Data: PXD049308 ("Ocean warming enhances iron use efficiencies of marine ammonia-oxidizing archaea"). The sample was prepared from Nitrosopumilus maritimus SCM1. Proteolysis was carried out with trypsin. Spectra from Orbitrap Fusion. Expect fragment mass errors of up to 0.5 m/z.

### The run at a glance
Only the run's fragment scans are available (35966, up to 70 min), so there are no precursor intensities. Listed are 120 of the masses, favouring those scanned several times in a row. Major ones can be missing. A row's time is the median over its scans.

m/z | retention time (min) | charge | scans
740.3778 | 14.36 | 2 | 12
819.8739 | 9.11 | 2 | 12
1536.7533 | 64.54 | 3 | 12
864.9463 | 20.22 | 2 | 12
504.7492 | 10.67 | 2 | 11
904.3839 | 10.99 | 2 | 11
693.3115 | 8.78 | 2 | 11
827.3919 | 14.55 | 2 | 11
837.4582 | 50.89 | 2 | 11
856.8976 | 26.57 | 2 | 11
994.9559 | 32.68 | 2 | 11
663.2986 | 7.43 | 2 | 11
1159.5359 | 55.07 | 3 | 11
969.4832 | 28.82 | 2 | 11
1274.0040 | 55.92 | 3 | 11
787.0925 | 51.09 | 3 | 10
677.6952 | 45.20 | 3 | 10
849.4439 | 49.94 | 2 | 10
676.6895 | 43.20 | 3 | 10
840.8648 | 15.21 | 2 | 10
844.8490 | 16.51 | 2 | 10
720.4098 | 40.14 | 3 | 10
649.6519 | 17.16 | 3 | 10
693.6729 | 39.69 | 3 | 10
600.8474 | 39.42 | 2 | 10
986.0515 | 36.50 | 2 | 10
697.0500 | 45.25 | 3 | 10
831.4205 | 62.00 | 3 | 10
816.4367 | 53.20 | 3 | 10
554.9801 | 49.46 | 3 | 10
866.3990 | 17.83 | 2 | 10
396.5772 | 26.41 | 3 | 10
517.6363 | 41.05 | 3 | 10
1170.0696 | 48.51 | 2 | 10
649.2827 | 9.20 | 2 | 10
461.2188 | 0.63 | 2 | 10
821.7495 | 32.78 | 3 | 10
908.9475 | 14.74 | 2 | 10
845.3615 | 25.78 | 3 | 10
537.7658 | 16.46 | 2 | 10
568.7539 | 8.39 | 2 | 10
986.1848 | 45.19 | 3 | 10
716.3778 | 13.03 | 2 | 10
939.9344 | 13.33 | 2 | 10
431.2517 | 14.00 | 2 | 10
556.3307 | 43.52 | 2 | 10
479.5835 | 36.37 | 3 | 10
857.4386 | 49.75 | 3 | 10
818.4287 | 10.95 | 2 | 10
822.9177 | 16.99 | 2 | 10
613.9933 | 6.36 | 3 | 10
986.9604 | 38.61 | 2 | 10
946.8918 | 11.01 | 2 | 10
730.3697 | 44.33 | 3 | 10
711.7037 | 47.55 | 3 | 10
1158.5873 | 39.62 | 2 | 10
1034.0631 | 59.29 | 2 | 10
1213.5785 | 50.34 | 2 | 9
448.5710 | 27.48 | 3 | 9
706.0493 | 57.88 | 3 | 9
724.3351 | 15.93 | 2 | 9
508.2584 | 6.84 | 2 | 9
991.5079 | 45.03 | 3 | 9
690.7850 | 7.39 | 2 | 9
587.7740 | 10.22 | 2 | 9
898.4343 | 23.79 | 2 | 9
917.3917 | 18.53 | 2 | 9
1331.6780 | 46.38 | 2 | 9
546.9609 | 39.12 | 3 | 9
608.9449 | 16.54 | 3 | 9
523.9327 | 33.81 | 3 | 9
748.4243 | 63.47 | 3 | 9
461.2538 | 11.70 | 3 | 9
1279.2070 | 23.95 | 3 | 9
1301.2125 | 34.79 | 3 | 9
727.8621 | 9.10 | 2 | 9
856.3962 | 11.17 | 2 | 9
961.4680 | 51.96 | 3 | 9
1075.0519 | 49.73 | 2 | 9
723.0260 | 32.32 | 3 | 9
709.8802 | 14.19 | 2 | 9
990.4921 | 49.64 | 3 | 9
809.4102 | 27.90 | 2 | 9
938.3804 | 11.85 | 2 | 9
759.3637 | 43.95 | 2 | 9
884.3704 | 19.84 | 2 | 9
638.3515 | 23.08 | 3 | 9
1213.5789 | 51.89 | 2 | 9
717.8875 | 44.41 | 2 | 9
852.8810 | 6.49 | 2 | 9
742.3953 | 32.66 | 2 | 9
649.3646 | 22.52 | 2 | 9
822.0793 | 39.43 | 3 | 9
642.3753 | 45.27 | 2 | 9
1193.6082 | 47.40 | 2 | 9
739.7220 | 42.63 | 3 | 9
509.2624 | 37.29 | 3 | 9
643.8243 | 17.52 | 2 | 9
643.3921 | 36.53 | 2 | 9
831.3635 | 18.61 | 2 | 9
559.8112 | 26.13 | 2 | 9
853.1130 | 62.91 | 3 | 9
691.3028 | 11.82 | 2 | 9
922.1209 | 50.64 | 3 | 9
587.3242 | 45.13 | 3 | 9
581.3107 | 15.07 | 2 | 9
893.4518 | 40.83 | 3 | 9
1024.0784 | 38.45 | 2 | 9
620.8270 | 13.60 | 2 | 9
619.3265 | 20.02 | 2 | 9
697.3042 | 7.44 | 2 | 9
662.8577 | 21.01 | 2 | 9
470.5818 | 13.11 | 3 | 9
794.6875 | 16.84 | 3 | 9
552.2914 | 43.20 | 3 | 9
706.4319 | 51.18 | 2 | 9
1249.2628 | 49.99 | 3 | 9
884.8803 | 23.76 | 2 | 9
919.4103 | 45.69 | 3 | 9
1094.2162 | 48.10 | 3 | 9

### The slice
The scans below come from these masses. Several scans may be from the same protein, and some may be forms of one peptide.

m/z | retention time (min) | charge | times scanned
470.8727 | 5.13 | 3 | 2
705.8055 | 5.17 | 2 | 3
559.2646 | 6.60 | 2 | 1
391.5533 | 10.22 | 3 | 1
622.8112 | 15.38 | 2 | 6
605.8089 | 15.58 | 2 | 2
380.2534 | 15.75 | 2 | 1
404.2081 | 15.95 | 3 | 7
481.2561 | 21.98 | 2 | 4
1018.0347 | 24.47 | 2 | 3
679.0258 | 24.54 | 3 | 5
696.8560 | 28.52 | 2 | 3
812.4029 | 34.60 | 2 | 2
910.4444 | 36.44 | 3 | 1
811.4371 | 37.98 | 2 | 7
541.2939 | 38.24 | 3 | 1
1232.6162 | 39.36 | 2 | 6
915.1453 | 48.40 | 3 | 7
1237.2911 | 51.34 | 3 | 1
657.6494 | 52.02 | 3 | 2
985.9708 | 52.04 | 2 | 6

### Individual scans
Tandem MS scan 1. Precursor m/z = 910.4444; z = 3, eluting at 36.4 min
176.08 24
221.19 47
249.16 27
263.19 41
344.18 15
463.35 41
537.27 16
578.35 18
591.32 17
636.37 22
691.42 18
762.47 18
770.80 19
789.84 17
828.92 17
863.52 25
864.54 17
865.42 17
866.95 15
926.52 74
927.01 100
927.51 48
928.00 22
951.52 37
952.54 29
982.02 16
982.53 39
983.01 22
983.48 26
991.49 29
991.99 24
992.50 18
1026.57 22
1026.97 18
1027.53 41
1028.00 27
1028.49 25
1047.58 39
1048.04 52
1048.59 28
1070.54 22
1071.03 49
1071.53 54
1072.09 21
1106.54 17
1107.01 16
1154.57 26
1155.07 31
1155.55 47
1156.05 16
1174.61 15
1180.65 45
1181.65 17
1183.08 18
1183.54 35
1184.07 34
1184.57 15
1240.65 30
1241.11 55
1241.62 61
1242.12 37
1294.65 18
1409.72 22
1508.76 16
Peak assignments: 1180.65 y10 | 1294.65 y11 +N | 1409.72 y12 +D | 1508.76 y13 +V | 926.52 y16^2 +PVF | 1047.58 y18^2 +IE | 537.27 b5 | 636.37 b6 +V | 982.02 y17-18^2 | 1181.65 y10 M+1
ID: FSTSNVIEPVFVDNPSEHGYSYIK (probable, 90%)
Protein: Uncharacterized protein (Nmar_1419, A9A3Q3)

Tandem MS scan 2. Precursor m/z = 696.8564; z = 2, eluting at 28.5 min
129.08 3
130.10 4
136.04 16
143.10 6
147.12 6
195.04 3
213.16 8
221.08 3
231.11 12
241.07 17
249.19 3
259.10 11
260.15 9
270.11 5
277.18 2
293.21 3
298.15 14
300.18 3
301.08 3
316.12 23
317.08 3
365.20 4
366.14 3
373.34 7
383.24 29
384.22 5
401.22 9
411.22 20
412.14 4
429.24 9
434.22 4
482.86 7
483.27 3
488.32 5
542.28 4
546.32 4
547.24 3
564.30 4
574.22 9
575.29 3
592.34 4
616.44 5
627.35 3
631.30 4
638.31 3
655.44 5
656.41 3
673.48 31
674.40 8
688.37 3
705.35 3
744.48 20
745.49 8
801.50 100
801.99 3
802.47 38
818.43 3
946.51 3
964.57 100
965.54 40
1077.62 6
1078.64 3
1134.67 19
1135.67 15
Peak assignments: 147.12 y1 +K | 373.34 y3 +LL | 488.32 y4 +D | 616.44 y5 +Q | 673.48 y6 +G | 744.48 y7 +A | 801.50 y8 +G | 964.57 y9 +Y | 482.86 y9^2 | 1077.62 y10 +L | 1134.67 y11 +G | 259.10 b2 +EE | 316.12 b3 +G | 429.24 b4 +L | 592.34 b5 +Y | 129.08 y1-18 | 130.10 y1-17 | 655.44 y6-18 | 946.51 y9-18 | 241.07 b2-18 | 298.15 b3-18 | 411.22 b4-18 | 574.22 b5-18 | 631.30 b6-18 | 231.11 a2 | 401.22 a4 | 564.30 a5 | 136.04 immonium Y | 412.14 b4-18 M+1 | 674.40 y6 M+1 | 745.49 y7 M+1 | 965.54 y9 M+1 | 1078.64 y10 M+1 | 1135.67 y11 M+1
ID: EEGLYGAGQDLLK (confident, 99%)
Protein: Fructose-1,6-bisphosphate aldolase/phosphatase (fbp, A9A3J9)

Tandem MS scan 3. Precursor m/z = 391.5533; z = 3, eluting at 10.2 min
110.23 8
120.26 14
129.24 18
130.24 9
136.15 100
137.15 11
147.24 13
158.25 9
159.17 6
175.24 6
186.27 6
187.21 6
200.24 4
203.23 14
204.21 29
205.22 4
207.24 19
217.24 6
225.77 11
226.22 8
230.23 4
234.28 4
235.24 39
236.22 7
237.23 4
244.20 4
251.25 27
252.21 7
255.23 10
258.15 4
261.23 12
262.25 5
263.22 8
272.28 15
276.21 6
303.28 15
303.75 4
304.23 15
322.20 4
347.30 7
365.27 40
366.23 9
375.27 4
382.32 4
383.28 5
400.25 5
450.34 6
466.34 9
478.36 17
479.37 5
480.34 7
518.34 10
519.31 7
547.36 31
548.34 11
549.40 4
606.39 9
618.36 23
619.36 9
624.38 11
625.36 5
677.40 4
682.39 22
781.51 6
Peak assignments: 147.24 y1 +K | 204.21 y2 +G | 303.28 y3 +V | 466.34 y4 +Y | 624.38 y6 +GT | 251.25 b2 +LH | 365.27 b3 +N | 478.36 b4 +I | 606.39 b6 +AG | 129.24 y1-18 | 677.40 y7-18 | 347.30 b3-18 | 450.34 a4 | 110.23 immonium H | 136.15 immonium Y | 366.23 b3 M+1 | 479.37 b4 M+1 | 625.36 y6 M+1
ID: LHNIAGTYVGK (confident, 99%)
Protein: Fructose-1,6-bisphosphate aldolase/phosphatase (fbp, A9A3J9)

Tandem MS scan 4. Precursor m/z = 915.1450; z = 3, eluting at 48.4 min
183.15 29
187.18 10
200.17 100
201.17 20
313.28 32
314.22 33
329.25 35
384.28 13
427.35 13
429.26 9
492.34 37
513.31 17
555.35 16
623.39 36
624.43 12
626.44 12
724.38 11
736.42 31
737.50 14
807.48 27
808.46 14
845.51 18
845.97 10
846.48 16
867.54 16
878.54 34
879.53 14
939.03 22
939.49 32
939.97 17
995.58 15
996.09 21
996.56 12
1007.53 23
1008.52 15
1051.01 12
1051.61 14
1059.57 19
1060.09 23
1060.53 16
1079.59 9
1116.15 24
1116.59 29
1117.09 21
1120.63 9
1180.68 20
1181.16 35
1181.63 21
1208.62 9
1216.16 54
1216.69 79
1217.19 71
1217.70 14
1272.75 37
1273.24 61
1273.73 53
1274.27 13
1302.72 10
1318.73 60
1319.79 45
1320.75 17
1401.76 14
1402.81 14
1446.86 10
Peak assignments: 329.25 y3 +PGR | 492.34 y4 +Y | 623.39 y5 +M | 736.42 y6 +L | 807.48 y7 +A | 878.54 y8 +A | 1007.53 y9 +E | 1120.63 y10 +I | 1318.73 y12 +PT | 1446.86 y13 +K | 724.38 y13^2 | 845.97 y15^2 +ED | 939.03 y16^2 +W | 1059.57 y18^2 +QL | 1116.15 y19^2 +L | 1180.68 y20^2 +E | 1216.16 y21^2 +A | 1272.75 y22^2 +I | 200.17 b2 +AQ | 313.28 b3 +I | 384.28 b4 +A | 513.31 b5 +E | 626.44 b6 +L | 867.54 b8 +QL | 183.15 b2-17 | 995.58 y17^2 or b18-18^2 | 624.43 y5 M+1 | 737.50 y6 M+1 | 808.46 y7 M+1 | 879.53 y8 M+1 | 1008.52 y9 M+1 | 1319.79 y12 M+1
ID: AQIAELQLWEDKPTIEAALMYPGR (confident, 99%)
Protein: Fructose-1,6-bisphosphate aldolase/phosphatase (fbp, A9A3J9)

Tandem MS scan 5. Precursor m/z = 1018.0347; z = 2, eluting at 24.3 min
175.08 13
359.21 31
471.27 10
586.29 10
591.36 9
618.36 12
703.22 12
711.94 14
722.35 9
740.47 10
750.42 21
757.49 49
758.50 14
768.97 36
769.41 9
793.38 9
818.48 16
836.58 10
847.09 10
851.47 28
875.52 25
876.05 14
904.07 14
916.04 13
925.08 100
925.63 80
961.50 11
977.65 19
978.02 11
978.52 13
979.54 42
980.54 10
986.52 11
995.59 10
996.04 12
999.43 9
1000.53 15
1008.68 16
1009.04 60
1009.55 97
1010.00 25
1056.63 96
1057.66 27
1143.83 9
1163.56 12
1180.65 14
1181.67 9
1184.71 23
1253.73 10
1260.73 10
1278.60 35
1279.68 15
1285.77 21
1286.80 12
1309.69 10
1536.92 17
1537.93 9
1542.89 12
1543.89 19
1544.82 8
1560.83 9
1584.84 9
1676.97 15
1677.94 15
Peak assignments: 175.08 y1 +R | 359.21 y3 +AI | 757.49 y7 | 1056.63 y10 +PSD | 1184.71 y11 +K | 1285.77 y12 +T | 711.94 y13^2 +H | 1536.92 y15 +GG | 768.97 y15^2 | 818.48 y16^2 +V | 847.09 y17^2 +G | 875.52 y18^2 +G | 925.08 y19^2 +V | 750.42 b9 | 851.47 b10 +T | 979.54 b11 +K | 1163.56 b13 +PS | 1278.60 b14 +D | 1676.97 b18 | 961.50 b11-18 | 1260.73 b14-18 | 1543.89 b17-18 | 471.27 a6 | 722.35 a9 | 740.47 y7-17 or y14^2 | 1009.04 p-18^2 | 758.50 y7 M+1 | 980.54 b11 M+1 | 1057.66 y10 M+1 | 1279.68 b14 M+1 | 1286.80 y12 M+1 | 1537.93 y15 M+1 | 1677.94 b18 M+1
ID: ADVGGVGGHTKPSDGLLDAIR (confident, 99%)
Protein: Fructose-1,6-bisphosphate aldolase/phosphatase (fbp, A9A3J9)

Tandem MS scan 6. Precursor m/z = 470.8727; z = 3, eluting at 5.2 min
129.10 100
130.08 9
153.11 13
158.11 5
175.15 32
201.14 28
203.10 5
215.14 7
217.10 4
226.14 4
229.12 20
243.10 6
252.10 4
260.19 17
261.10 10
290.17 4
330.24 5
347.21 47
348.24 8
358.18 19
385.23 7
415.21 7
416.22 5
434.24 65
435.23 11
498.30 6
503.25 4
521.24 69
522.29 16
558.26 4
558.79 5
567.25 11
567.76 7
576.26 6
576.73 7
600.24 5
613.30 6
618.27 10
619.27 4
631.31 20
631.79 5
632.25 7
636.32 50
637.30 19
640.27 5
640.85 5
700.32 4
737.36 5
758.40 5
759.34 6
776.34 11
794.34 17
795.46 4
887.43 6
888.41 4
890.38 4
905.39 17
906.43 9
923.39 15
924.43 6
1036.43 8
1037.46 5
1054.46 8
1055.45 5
Peak assignments: 175.15 y1 +R | 290.17 y2 +D | 347.21 y3 +G | 434.24 y4 +S | 521.24 y5 +S | 636.32 y6 +D | 737.36 y7 +T | 794.34 y8 +G | 923.39 y9 +E | 1054.46 y10 +M | 576.26 y11^2 +P | 640.27 y12^2 +K | 260.19 b2 +MK | 890.38 b8 | 158.11 y1-17 | 330.24 y3-17 | 503.25 y5-18 | 776.34 y8-18 | 905.39 y9-18 | 567.25 y11-18^2 | 631.31 y12-18^2 | 600.24 b5-17 | 758.40 b7-17 | 435.23 y4 M+1 | 522.29 y5 M+1 | 637.30 y6 M+1 | 795.46 y8 M+1 | 906.43 y9-18 M+1 | 924.43 y9 M+1 | 1055.45 y10 M+1
ID: MKPMEGTDSSGDR (confident, 99%)
Protein: Fructose-1,6-bisphosphate aldolase/phosphatase (fbp, A9A3J9)

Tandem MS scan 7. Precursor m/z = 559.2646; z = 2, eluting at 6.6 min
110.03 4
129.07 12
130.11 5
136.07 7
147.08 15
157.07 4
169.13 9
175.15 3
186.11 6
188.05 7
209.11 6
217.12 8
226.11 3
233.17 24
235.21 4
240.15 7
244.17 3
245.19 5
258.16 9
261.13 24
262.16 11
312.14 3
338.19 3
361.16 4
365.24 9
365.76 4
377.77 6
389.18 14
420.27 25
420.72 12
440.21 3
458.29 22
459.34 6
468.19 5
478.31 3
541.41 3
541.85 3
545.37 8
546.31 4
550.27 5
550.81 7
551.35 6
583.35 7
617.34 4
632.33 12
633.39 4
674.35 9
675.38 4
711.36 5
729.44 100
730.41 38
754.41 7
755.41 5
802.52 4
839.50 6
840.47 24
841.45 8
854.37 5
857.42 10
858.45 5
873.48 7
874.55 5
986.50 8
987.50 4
Peak assignments: 147.08 y1 +K | 262.16 y2 +D | 458.29 y4 +PV | 545.37 y5 +S | 632.33 y6 +S | 729.44 y7 +P | 365.24 y7^2 | 857.42 y8 +Q | 986.50 y9 +E | 261.13 b2 +ME | 389.18 b3 +Q | 129.07 y1-18 | 244.17 y2-18 | 245.19 y2-17 | 440.21 y4-18 | 711.36 y7-18 | 840.47 y8-17 | 420.27 y8-18^2 | 468.19 b4-18 | 233.17 a2 | 550.27 p-18^2 | 459.34 y4 M+1 | 633.39 y6 M+1 | 730.41 y7 M+1 | 841.45 y8-17 M+1 | 858.45 y8 M+1 | 987.50 y9 M+1
ID: MEQPSSPVDK (confident, 99%)
Protein: Uncharacterized protein (Nmar_1419, A9A3Q3)

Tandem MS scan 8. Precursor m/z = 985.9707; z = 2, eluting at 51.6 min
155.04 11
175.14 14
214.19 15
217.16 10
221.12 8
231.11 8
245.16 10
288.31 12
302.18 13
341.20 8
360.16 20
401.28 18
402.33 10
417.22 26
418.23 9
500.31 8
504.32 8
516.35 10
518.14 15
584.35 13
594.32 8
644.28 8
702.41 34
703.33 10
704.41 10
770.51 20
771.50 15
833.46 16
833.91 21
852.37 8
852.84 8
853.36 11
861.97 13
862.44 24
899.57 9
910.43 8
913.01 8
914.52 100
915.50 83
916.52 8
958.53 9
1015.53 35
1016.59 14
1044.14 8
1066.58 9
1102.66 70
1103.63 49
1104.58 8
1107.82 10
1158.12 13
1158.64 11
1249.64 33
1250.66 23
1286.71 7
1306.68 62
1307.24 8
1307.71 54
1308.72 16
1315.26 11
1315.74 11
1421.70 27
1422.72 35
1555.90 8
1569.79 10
Peak assignments: 175.14 y1 +R | 288.31 y2 +I | 401.28 y3 +L | 516.35 y4 +D | 702.41 y5 +W | 914.52 y7 +PD | 1015.53 y8 +T | 1102.66 y9 +S | 1249.64 y10 +F | 1306.68 y11 +G | 1421.70 y12 +D | 833.46 y14^2 +PF | 861.97 y15^2 +G | 231.11 b2-18 | 704.41 b7-18 | 852.37 b8-17 | 221.12 a2 | 703.33 y5 M+1 | 1016.59 y8 M+1 | 1103.63 y9 M+1 | 1250.66 y10 M+1
ID: FTGPFDGFSTPDWDLIR (confident, 99%)
Protein: Fructose-1,6-bisphosphate aldolase/phosphatase (fbp, A9A3J9)

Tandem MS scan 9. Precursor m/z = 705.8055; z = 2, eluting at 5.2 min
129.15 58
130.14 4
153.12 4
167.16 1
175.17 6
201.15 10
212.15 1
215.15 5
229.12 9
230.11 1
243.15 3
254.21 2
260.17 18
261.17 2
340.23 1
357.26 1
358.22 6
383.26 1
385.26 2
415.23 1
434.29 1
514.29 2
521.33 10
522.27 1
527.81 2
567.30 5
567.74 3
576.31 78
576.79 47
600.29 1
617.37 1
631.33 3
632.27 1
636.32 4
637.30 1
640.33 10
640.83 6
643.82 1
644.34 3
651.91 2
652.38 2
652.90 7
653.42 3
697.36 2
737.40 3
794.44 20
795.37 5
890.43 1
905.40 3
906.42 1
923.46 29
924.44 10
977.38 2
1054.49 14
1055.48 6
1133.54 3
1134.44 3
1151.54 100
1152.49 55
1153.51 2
The same neutral mass as scan 6, at another charge and at about the same time. Shared peaks include scan 6's y5, y6, y7, y8, y9, y10, y11^2 and y12^2.
Peak assignments: 175.17 y1 +R | 434.29 y4 +SGD | 521.33 y5 +S | 636.32 y6 +D | 737.40 y7 +T | 794.44 y8 +G | 923.46 y9 +E | 1054.49 y10 +M | 527.81 y10^2 | 1151.54 y11 +P | 576.31 y11^2 | 640.33 y12^2 +K | 260.17 b2 +MK | 617.37 b5 +PME | 890.43 b8 +GTD | 977.38 b9 +S | 905.40 y9-18 | 1133.54 y11-18 | 567.30 y11-18^2 | 631.33 y12-18^2 | 243.15 b2-17 | 340.23 b3-17 | 600.29 b5-17 | 522.27 y5 M+1 | 637.30 y6 M+1 | 795.37 y8 M+1 | 924.44 y9 M+1 | 1055.48 y10 M+1 | 1152.49 y11 M+1
ID: MKPMEGTDSSGDR (confident, 99%)
Protein: Fructose-1,6-bisphosphate aldolase/phosphatase (fbp, A9A3J9)

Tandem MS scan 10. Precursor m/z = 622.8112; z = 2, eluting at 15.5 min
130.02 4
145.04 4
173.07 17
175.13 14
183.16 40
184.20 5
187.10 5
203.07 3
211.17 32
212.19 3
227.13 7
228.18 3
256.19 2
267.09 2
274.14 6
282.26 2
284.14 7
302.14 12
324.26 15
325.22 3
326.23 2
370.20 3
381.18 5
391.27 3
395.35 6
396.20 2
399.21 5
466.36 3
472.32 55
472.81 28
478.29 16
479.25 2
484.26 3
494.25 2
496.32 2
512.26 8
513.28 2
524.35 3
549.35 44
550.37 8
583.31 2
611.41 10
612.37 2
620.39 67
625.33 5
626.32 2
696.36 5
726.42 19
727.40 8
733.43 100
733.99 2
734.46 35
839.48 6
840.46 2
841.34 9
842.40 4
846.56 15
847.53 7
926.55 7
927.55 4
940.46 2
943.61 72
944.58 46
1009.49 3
Peak assignments: 175.13 y1 +R | 391.27 y3 +TD | 478.29 y4 +S | 549.35 y5 +A | 620.39 y6 +A | 733.43 y7 +L | 846.56 y8 +I | 943.61 y9 +P | 472.32 y9^2 | 173.07 b2 +DG | 302.14 b3 +E | 399.21 b4 +P | 512.26 b5 +I | 625.33 b6 +L | 696.36 b7 +A | 926.55 y9-17 | 284.14 b3-18 | 381.18 b4-18 | 494.25 b5-18 | 145.04 a2 | 274.14 a3 | 484.26 a5 | 479.25 y4 M+1 | 513.28 b5 M+1 | 550.37 y5 M+1 | 626.32 b6 M+1 | 847.53 y8 M+1 | 944.58 y9 M+1
ID: DGEPILAASTDR (confident, 99%)
Protein: Fructose-1,6-bisphosphate aldolase/phosphatase (fbp, A9A3J9)

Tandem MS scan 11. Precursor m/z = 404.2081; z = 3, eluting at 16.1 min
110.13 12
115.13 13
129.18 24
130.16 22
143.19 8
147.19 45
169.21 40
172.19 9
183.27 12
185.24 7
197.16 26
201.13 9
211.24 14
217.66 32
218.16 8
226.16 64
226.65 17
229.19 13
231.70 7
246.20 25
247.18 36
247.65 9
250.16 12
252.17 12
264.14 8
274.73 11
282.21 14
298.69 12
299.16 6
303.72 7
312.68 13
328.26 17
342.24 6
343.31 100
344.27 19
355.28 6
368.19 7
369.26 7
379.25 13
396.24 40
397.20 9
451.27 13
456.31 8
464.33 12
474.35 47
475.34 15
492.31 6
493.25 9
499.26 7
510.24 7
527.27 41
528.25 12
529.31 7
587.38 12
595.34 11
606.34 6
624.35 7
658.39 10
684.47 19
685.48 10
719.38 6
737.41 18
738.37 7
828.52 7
Peak assignments: 147.19 y1 +K | 246.20 y2 +V | 343.31 y3 +P | 172.19 y3^2 | 474.35 y4 +M | 587.38 y5 +L | 684.47 y6 +P | 282.21 b3 +GSH | 396.24 b4 +N | 527.27 b5 +M | 624.35 b6 +P | 312.68 b6^2 | 737.41 b7 +L | 129.18 y1-18 | 229.19 y2-17 | 379.25 b4-17 | 510.24 b5-17 | 606.34 b6-18 | 303.72 b6-18^2 | 719.38 b7-18 | 368.19 a4 | 110.13 immonium H | 397.20 b4 M+1 | 475.34 y4 M+1 | 528.25 b5 M+1 | 685.48 y6 M+1 | 738.37 b7 M+1
ID: GSHNMPLMPVK (confident, 99%)
Protein: Fructose-1,6-bisphosphate aldolase/phosphatase (fbp, A9A3J9)

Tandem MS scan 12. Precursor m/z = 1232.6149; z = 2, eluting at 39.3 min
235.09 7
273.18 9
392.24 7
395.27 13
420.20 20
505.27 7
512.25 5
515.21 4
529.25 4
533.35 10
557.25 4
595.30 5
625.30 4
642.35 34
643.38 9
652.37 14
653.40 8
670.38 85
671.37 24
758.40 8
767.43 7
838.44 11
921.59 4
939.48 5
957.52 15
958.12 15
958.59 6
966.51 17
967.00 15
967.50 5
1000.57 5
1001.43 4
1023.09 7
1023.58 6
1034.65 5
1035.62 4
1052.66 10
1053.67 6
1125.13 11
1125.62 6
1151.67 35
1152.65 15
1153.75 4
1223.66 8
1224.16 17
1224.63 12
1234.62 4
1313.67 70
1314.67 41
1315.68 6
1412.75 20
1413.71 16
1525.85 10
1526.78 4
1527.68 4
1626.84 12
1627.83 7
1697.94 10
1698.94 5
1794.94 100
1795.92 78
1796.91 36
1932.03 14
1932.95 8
Peak assignments: 395.27 y3 +GYR | 595.30 y5 +AE | 758.40 y6 +Y | 1000.57 y8 +LE | 1313.67 y11 +PSE | 1412.75 y12 +V | 1525.85 y13 +L | 1626.84 y14 +T | 1697.94 y15 +A | 1794.94 y16 +P | 1932.03 y17 +H | 966.51 y17^2 | 1023.09 y18^2 +I | 1125.13 y20^2 +GF | 273.18 b3 +SQG | 420.20 b4 +F | 533.35 b5 +I | 670.38 b6 +H | 767.43 b7 +P | 838.44 b8 +A | 939.48 b9 +T | 1052.66 b10 +L | 1151.67 b11 +V | 957.52 y17-18^2 | 515.21 b5-18 | 652.37 b6-18 | 921.59 b9-18 | 1034.65 b10-18 | 392.24 a4 | 505.27 a5 | 642.35 a6 | 1223.66 p-18^2 | 671.37 b6 M+1 | 1001.43 y8 M+1 | 1053.67 b10 M+1 | 1152.65 b11 M+1 | 1314.67 y11 M+1 | 1413.71 y12 M+1 | 1526.78 y13 M+1 | 1627.83 y14 M+1 | 1698.94 y15 M+1 | 1795.92 y16 M+1 | 1932.95 y17 M+1
ID: SQGFIHPATLVPSELEYAEGYR (confident, 99%)
Protein: Fructose-1,6-bisphosphate aldolase/phosphatase (fbp, A9A3J9)

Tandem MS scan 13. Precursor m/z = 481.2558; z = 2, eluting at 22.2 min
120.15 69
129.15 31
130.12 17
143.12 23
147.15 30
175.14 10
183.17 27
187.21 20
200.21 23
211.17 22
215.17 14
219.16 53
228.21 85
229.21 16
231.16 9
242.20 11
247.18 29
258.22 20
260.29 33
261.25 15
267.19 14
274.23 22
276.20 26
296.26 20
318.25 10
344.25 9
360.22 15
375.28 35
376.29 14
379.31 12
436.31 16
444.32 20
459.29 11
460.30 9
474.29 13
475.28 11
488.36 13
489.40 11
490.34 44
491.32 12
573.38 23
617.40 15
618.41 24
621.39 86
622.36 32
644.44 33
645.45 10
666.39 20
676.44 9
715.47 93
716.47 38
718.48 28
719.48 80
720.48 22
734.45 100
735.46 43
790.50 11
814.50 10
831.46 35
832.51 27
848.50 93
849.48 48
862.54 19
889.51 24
Peak assignments: 147.15 y1 +K | 276.20 y2 +E | 375.28 y3 +V | 490.34 y4 +D | 621.39 y5 +M | 734.45 y6 +I | 848.50 y7 +N | 228.21 b2 +IN | 129.15 y1-18 | 258.22 y2-18 | 211.17 b2-17 | 200.21 a2 | 444.32 a4 | 491.32 y4 M+1 | 622.36 y5 M+1 | 735.46 y6 M+1 | 849.48 y7 M+1
ID: INIMDVEK (confident, 99%)
Protein: Fructose-1,6-bisphosphate aldolase/phosphatase (fbp, A9A3J9)

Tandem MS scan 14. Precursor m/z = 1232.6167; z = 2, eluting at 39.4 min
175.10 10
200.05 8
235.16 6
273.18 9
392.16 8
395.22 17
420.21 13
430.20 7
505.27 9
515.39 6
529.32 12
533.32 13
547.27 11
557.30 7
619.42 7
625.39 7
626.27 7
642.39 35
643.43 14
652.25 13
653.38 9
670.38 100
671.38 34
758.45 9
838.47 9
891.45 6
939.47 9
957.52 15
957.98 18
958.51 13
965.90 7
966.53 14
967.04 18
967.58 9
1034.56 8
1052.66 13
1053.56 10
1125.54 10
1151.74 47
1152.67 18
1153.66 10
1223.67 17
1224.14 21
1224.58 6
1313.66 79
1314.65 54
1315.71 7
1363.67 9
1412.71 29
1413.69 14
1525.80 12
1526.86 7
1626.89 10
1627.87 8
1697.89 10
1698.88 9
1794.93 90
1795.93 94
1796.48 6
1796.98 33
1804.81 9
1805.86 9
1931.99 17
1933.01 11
Same precursor as scan 12 and at about the same time. Recurring here: that scan's y11, y12, y13, y14, y15, y16, y17 and y17^2.
Peak assignments: 175.10 y1 +R | 395.22 y3 +GY | 758.45 y6 +YAE | 1313.66 y11 | 1412.71 y12 +V | 1525.80 y13 +L | 1626.89 y14 +T | 1697.89 y15 +A | 1794.93 y16 +P | 1931.99 y17 +H | 966.53 y17^2 | 273.18 b3 +SQG | 420.21 b4 +F | 533.32 b5 +I | 670.38 b6 +H | 838.47 b8 +PA | 939.47 b9 +T | 1052.66 b10 +L | 1151.74 b11 +V | 957.52 y17-18^2 | 515.39 b5-18 | 652.25 b6-18 | 1034.56 b10-18 | 392.16 a4 | 505.27 a5 | 642.39 a6 | 1223.67 p-18^2 | 671.38 b6 M+1 | 1053.56 b10 M+1 | 1152.67 b11 M+1 | 1314.65 y11 M+1 | 1413.69 y12 M+1 | 1526.86 y13 M+1 | 1627.87 y14 M+1 | 1698.88 y15 M+1 | 1795.93 y16 M+1 | 1933.01 y17 M+1
ID: SQGFIHPATLVPSELEYAEGYR (confident, 99%)
Protein: Fructose-1,6-bisphosphate aldolase/phosphatase (fbp, A9A3J9)

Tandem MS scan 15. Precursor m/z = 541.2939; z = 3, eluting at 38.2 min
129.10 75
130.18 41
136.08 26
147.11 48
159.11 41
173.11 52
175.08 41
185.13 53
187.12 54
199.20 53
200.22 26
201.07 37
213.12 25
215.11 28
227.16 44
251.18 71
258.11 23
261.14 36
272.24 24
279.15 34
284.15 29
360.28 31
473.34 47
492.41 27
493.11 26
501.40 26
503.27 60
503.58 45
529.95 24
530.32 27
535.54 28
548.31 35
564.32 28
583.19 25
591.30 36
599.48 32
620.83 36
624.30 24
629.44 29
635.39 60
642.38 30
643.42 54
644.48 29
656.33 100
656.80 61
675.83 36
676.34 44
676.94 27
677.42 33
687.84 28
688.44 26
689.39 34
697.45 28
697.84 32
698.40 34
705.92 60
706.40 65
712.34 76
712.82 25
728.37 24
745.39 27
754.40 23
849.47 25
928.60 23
Peak assignments: 147.11 y1 +K | 261.14 y2 +N | 360.28 y3 +V | 473.34 y4 +I | 643.42 y6 +GL | 529.95 y10^2 | 279.15 b2 +MF | 493.11 b4 +VD | 564.32 b5 +A | 129.10 y1-18 | 251.18 a2 | 535.54 p-18^3 | 644.48 y6 M+1
ID: MFVDALSNTGLIVNK (confident, 99%)
Protein: Fructose-1,6-bisphosphate aldolase/phosphatase (fbp, A9A3J9)

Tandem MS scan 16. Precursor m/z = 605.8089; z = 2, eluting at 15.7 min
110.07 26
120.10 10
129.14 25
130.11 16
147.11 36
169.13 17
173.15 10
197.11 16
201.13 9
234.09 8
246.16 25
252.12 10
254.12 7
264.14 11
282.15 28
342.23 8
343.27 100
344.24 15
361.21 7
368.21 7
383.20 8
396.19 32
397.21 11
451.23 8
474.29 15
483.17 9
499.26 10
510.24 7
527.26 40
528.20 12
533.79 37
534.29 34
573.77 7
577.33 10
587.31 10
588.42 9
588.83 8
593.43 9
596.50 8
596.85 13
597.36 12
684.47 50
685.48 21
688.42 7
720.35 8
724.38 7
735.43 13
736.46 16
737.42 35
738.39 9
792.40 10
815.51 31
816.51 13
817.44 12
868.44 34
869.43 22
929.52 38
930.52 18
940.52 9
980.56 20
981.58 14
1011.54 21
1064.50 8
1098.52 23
Same neutral mass as scan 11, at another charge and at about the same time. Shared peaks include that scan's b5, b7, y1, y2, y3, y4, y5 and y6.
Peak assignments: 147.11 y1 +K | 246.16 y2 +V | 343.27 y3 +P | 474.29 y4 +M | 587.31 y5 +L | 684.47 y6 +P | 815.51 y7 +M | 929.52 y8 +N | 533.79 y9^2 +H | 577.33 y10^2 +S | 282.15 b3 +GSH | 396.19 b4 +N | 527.26 b5 +M | 737.42 b7 +PL | 868.44 b8 +M | 1064.50 b10 +PV | 129.14 y1-18 | 264.14 b3-18 | 510.24 b5-17 | 720.35 b7-17 | 254.12 a3 | 368.21 a4 | 499.26 a5 | 596.85 p-18^2 | 110.07 immonium H | 397.21 b4 M+1 | 528.20 b5 M+1 | 685.48 y6 M+1 | 738.39 b7 M+1 | 816.51 y7 M+1 | 869.43 b8 M+1 | 930.52 y8 M+1
ID: GSHNMPLMPVK (confident, 99%)
Protein: Fructose-1,6-bisphosphate aldolase/phosphatase (fbp, A9A3J9)

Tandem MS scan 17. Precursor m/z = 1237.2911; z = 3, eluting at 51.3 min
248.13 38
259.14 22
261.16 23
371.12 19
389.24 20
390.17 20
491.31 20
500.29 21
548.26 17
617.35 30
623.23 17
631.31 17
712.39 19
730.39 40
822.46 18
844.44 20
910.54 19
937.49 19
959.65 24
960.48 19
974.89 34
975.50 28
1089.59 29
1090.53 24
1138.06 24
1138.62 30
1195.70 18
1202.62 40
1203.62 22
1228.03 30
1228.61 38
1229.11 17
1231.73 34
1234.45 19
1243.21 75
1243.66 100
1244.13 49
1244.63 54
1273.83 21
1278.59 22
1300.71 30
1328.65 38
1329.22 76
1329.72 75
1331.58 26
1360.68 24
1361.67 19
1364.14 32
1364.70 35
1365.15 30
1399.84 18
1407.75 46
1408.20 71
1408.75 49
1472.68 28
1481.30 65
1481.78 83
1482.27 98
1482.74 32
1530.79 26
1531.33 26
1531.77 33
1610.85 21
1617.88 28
Peak assignments: 389.24 y3 +EIK | 822.46 y7 | 937.49 y8 +D | 1202.62 y10 +HQ | 1273.83 y11 +A | 1360.68 y12 +S | 1530.79 y14 +GI | 1617.88 y15 +S | 1138.06 y21^2 | 1243.21 y23^2 +PI | 1328.65 y25^2 +GN | 1364.14 y26^2 +A | 1407.75 y27^2 +S | 1481.30 y28^2 +F | 261.16 b2 +LF | 390.17 b3 +E | 491.31 b4 +T | 548.26 b5 +G | 631.31 b6-18 | 730.39 y20^3 or b7-18 | 1203.62 y10 M+1 | 1361.67 y12 M+1
ID: LFETGTVFSAGNPISETINLSGISAHQDANFTEIK isolated at M+1 (probable, 90%)
Protein: phenylalanine--tRNA ligase (Nmar_1488, A9A4T0)

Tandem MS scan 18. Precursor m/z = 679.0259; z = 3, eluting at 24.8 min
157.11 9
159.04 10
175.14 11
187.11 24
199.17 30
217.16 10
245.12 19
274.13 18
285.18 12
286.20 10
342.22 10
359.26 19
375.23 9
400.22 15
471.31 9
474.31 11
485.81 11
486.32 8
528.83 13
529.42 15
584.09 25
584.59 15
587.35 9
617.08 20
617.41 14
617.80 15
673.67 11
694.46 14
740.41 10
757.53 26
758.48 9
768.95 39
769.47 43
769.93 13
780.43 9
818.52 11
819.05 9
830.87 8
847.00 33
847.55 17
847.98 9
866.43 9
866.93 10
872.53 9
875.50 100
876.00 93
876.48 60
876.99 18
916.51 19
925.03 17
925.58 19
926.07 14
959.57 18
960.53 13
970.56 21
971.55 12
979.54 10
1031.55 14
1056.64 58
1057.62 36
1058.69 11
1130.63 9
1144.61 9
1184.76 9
The same neutral mass as scan 5, at another charge. Recurring here: that scan's y7, y10, y11, y15^2, y16^2, y17^2, y18^2 and y19^2.
Peak assignments: 175.14 y1 +R | 359.26 y3 +AI | 474.31 y4 +D | 587.35 y5 +L | 757.53 y7 +GL | 872.53 y8 +D | 959.57 y9 +S | 1056.64 y10 +P | 528.83 y10^2 | 1184.76 y11 +K | 768.95 y15^2 | 818.52 y16^2 +V | 847.00 y17^2 +G | 875.50 y18^2 +G | 925.03 y19^2 +V | 187.11 b2 +AD | 400.22 b5 +VGG | 979.54 b11 | 157.11 y1-18 | 342.22 y3-17 | 159.04 a2 | 740.41 y14^2 or y7-17 | 758.48 y7 M+1 | 960.53 y9 M+1 | 1057.62 y10 M+1
ID: ADVGGVGGHTKPSDGLLDAIR (confident, 99%)
Protein: Fructose-1,6-bisphosphate aldolase/phosphatase (fbp, A9A3J9)

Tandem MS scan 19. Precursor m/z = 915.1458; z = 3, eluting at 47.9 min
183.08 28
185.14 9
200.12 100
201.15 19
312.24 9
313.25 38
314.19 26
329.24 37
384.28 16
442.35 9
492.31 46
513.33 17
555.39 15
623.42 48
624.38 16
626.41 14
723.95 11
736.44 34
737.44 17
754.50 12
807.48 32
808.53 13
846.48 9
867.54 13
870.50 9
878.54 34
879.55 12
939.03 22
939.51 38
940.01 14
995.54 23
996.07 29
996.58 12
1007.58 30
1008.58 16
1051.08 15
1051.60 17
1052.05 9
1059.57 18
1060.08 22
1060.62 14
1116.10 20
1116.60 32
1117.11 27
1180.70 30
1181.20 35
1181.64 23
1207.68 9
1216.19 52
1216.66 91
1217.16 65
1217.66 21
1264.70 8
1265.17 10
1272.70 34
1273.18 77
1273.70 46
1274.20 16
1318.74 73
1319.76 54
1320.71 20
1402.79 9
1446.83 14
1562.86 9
The same precursor as scan 4. Shared peaks include that scan's y13, y13^2, y16^2, y18^2, y19^2, y20^2, y21^2 and y22^2.
Peak assignments: 329.24 y3 +PGR | 492.31 y4 +Y | 623.42 y5 +M | 736.44 y6 +L | 807.48 y7 +A | 878.54 y8 +A | 1007.58 y9 +E | 1318.74 y12 +PTI | 1446.83 y13 +K | 723.95 y13^2 | 939.03 y16^2 +WED | 1059.57 y18^2 +QL | 1116.10 y19^2 +L | 1180.70 y20^2 +E | 1216.19 y21^2 +A | 1272.70 y22^2 +I | 200.12 b2 +AQ | 313.25 b3 +I | 384.28 b4 +A | 513.33 b5 +E | 626.41 b6 +L | 754.50 b7 +Q | 867.54 b8 +L | 183.08 b2-17 | 312.24 y3-17 or y5^2 | 995.54 y17^2 or b18-18^2 | 624.38 y5 M+1 | 808.53 y7 M+1 | 879.55 y8 M+1 | 1008.58 y9 M+1 | 1319.76 y12 M+1
ID: AQIAELQLWEDKPTIEAALMYPGR (confident, 99%)
Protein: Fructose-1,6-bisphosphate aldolase/phosphatase (fbp, A9A3J9)

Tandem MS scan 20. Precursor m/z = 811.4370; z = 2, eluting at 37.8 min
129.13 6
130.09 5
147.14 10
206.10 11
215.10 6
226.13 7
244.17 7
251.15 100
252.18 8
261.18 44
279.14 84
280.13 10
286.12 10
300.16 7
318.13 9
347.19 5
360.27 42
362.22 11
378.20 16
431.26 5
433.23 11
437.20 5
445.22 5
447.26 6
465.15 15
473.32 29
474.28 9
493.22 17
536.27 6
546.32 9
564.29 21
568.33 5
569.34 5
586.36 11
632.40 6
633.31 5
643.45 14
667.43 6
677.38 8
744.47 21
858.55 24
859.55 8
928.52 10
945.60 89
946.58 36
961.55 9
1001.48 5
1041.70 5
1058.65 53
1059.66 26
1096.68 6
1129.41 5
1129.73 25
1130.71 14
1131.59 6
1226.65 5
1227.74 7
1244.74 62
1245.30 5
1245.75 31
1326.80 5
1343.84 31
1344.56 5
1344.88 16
The same neutral mass as scan 15, at another charge and at about the same time. Recurring here: that scan's b2, b4, b5, y1, y2, y3, y4 and y6.
Peak assignments: 147.14 y1 +K | 261.18 y2 +N | 360.27 y3 +V | 473.32 y4 +I | 586.36 y5 +L | 643.45 y6 +G | 744.47 y7 +T | 858.55 y8 +N | 945.60 y9 +S | 1058.65 y10 +L | 1129.73 y11 +A | 1244.74 y12 +D | 1343.84 y13 +V | 279.14 b2 +MF | 378.20 b3 +V | 493.22 b4 +D | 564.29 b5 +A | 677.38 b6 +L | 129.13 y1-18 | 244.17 y2-17 | 568.33 y5-18 | 928.52 y9-17 | 1041.70 y10-17 | 1226.65 y12-18 | 1227.74 y12-17 | 1326.80 y13-17 | 546.32 b5-18 | 961.55 b9-18 | 251.15 a2 | 536.27 a5 | 474.28 y4 M+1 | 859.55 y8 M+1 | 946.58 y9 M+1 | 1059.66 y10 M+1 | 1130.71 y11 M+1
ID: MFVDALSNTGLIVNK (confident, 99%)
Protein: Fructose-1,6-bisphosphate aldolase/phosphatase (fbp, A9A3J9)

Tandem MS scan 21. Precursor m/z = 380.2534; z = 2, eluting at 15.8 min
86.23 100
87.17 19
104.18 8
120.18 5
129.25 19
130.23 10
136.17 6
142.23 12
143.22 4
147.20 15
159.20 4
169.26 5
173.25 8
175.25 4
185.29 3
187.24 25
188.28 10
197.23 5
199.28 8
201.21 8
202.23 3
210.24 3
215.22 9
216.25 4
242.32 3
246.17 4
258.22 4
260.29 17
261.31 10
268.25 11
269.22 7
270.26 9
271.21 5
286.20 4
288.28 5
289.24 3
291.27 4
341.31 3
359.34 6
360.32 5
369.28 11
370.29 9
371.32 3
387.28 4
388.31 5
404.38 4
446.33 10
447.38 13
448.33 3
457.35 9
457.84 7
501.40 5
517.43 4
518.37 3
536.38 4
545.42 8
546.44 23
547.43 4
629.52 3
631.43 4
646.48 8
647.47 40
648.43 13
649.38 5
Peak assignments: 147.20 y1 +K | 260.29 y2 +I | 359.34 y3 +V | 446.33 y4 +S | 545.42 y5 +V | 646.48 y6 +T | 215.22 b2 +IT | 129.25 y1-18 | 341.31 y3-18 | 197.23 b2-18 | 187.24 a2 | 286.20 a3
ID: ITVSVIK (confident, 99%)
Protein: Fructose-1,6-bisphosphate aldolase/phosphatase (fbp, A9A3J9)

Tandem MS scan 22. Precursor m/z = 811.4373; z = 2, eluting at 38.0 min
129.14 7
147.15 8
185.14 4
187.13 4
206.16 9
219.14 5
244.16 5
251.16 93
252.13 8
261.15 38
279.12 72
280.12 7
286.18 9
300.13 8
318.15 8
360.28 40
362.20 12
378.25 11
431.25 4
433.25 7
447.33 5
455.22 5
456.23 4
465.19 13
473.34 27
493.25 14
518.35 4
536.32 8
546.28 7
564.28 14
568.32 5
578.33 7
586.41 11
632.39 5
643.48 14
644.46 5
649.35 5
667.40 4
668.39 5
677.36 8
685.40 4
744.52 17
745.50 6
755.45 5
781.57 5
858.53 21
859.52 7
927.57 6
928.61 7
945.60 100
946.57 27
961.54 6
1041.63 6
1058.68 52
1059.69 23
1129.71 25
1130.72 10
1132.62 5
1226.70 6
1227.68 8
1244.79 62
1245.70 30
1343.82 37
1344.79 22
Same neutral mass as scan 15, in a different charge state and at about the same time. The peaks in common include that scan's b2, b4, b5, y1, y3, y4 and y6.
Peak assignments: 147.15 y1 +K | 360.28 y3 +VN | 473.34 y4 +I | 586.41 y5 +L | 643.48 y6 +G | 744.52 y7 +T | 858.53 y8 +N | 945.60 y9 +S | 1058.68 y10 +L | 1129.71 y11 +A | 1244.79 y12 +D | 1343.82 y13 +V | 279.12 b2 +MF | 378.25 b3 +V | 493.25 b4 +D | 564.28 b5 +A | 677.36 b6 +L | 129.14 y1-18 | 244.16 y2-17 | 927.57 y9-18 | 928.61 y9-17 | 1041.63 y10-17 | 1226.70 y12-18 | 1227.68 y12-17 | 546.28 b5-18 | 961.54 b9-18 | 1132.62 b11-17 | 251.16 a2 | 465.19 a4 | 536.32 a5 | 649.35 a6 | 261.15 y2 or b2-18 | 644.46 y6 M+1 | 745.50 y7 M+1 | 859.52 y8 M+1 | 946.57 y9 M+1 | 1059.69 y10 M+1 | 1130.72 y11 M+1 | 1245.70 y12 M+1
ID: MFVDALSNTGLIVNK (confident, 99%)
Protein: Fructose-1,6-bisphosphate aldolase/phosphatase (fbp, A9A3J9)

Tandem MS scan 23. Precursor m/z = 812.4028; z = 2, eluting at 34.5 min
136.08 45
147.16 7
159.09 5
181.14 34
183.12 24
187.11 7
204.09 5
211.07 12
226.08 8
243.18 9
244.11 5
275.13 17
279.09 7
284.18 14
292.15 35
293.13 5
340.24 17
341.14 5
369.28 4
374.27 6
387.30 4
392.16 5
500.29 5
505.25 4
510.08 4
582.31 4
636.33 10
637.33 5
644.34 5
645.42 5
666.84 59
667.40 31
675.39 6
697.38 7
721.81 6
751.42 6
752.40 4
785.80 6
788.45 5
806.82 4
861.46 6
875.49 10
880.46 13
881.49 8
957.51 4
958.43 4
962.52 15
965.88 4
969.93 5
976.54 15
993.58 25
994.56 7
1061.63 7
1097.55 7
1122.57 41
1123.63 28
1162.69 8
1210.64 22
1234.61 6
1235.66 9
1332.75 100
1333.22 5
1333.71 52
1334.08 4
Peak assignments: 147.16 y1 +K | 505.25 y5 | 636.33 y6 +M | 751.42 y7 +D | 880.46 y8 +E | 993.58 y9 +L | 1122.57 y10 +E | 1235.66 y11 +I | 1332.75 y12 +P | 666.84 y12^2 | 292.15 b2 +YQ | 976.54 y9-17 | 275.13 b2-17 | 637.33 y6 M+1 | 881.49 y8 M+1 | 994.56 y9 M+1 | 1123.63 y10 M+1
ID: YQPIELEDMSSLAK (confident, 99%)
Protein: Uncharacterized protein (Nmar_1419, A9A3Q3)

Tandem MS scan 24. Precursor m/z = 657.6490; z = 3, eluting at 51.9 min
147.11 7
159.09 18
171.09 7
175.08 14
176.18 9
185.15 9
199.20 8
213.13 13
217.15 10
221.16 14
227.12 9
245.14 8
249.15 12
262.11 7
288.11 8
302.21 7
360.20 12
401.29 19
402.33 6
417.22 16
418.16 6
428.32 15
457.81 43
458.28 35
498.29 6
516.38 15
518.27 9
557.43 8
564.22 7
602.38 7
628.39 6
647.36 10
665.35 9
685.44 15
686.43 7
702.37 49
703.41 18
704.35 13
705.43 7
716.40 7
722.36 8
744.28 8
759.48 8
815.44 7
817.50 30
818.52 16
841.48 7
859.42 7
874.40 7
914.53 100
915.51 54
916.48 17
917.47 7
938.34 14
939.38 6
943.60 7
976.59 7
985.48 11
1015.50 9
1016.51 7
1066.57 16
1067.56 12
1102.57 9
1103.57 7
The same neutral mass as scan 8, in a different charge state and at about the same time. The peaks in common include that scan's y1, y3, y4, y5, y7, y8 and y9.
Peak assignments: 175.08 y1 +R | 401.29 y3 +LI | 516.38 y4 +D | 702.37 y5 +W | 817.50 y6 +D | 914.53 y7 +P | 457.81 y7^2 | 1015.50 y8 +T | 1102.57 y9 +S | 249.15 b2 +FT | 665.35 b6 | 722.36 b7 +G | 498.29 y4-18 | 685.44 y5-17 | 647.36 b6-18 | 221.16 a2 | 288.11 b3-18 or y2 | 159.09 immonium W | 402.33 y3 M+1 | 686.43 y5-17 M+1 | 703.41 y5 M+1 | 818.52 y6 M+1 | 915.51 y7 M+1 | 1016.51 y8 M+1 | 1103.57 y9 M+1
ID: FTGPFDGFSTPDWDLIR (confident, 99%)
Protein: Fructose-1,6-bisphosphate aldolase/phosphatase (fbp, A9A3J9)

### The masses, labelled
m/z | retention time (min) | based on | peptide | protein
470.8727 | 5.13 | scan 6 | MKPMEGTDSSGDR | fbp
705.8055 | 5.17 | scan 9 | MKPMEGTDSSGDR | fbp
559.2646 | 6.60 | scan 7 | MEQPSSPVDK | Uncharacterized protein (A9A3Q3)
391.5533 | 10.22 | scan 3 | LHNIAGTYVGK | fbp
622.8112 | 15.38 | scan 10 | DGEPILAASTDR | fbp
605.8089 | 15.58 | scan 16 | GSHNMPLMPVK | fbp
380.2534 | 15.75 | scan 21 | ITVSVIK | fbp
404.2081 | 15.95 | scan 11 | GSHNMPLMPVK | fbp
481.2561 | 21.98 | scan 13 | INIMDVEK | fbp
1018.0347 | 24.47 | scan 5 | ADVGGVGGHTKPSDGLLDAIR | fbp
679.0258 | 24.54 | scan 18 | ADVGGVGGHTKPSDGLLDAIR | fbp
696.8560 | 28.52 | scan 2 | EEGLYGAGQDLLK | fbp
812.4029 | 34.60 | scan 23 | YQPIELEDMSSLAK | Uncharacterized protein (A9A3Q3)
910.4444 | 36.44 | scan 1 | FSTSNVIEPVFVDNPSEHGYSYIK | Uncharacterized protein (A9A3Q3)
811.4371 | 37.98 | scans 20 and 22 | MFVDALSNTGLIVNK | fbp
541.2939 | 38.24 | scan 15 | MFVDALSNTGLIVNK | fbp
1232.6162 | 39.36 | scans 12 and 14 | SQGFIHPATLVPSELEYAEGYR | fbp
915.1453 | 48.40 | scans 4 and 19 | AQIAELQLWEDKPTIEAALMYPGR | fbp
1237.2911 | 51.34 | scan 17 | LFETGTVFSAGNPISETINLSGISAHQDANFTEIK isolated at M+1 | phenylalanine--tRNA ligase (A9A4T0)
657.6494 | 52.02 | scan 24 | FTGPFDGFSTPDWDLIR | fbp
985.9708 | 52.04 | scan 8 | FTGPFDGFSTPDWDLIR | fbp

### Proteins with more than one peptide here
- Scans 1, 7 and 23: 3 peptides of Uncharacterized protein (Nmar_1419, A9A3Q3). These scans cover residues 1-10, 120-133 and 186-209 of its 227 residues.
- Scans 2, 3, 4, 5, 6, 8, 9, 10, 11, 12, 13, 14, 15, 16, 18, 19, 20, 21, 22 and 24: 12 peptides of Fructose-1,6-bisphosphate aldolase/phosphatase (fbp, A9A3J9). These scans cover residues 6-33, 87-99, 146-160, 168-199, 209-231, 266-276, 302-318, 330-351 and 361-373 of its 381 residues.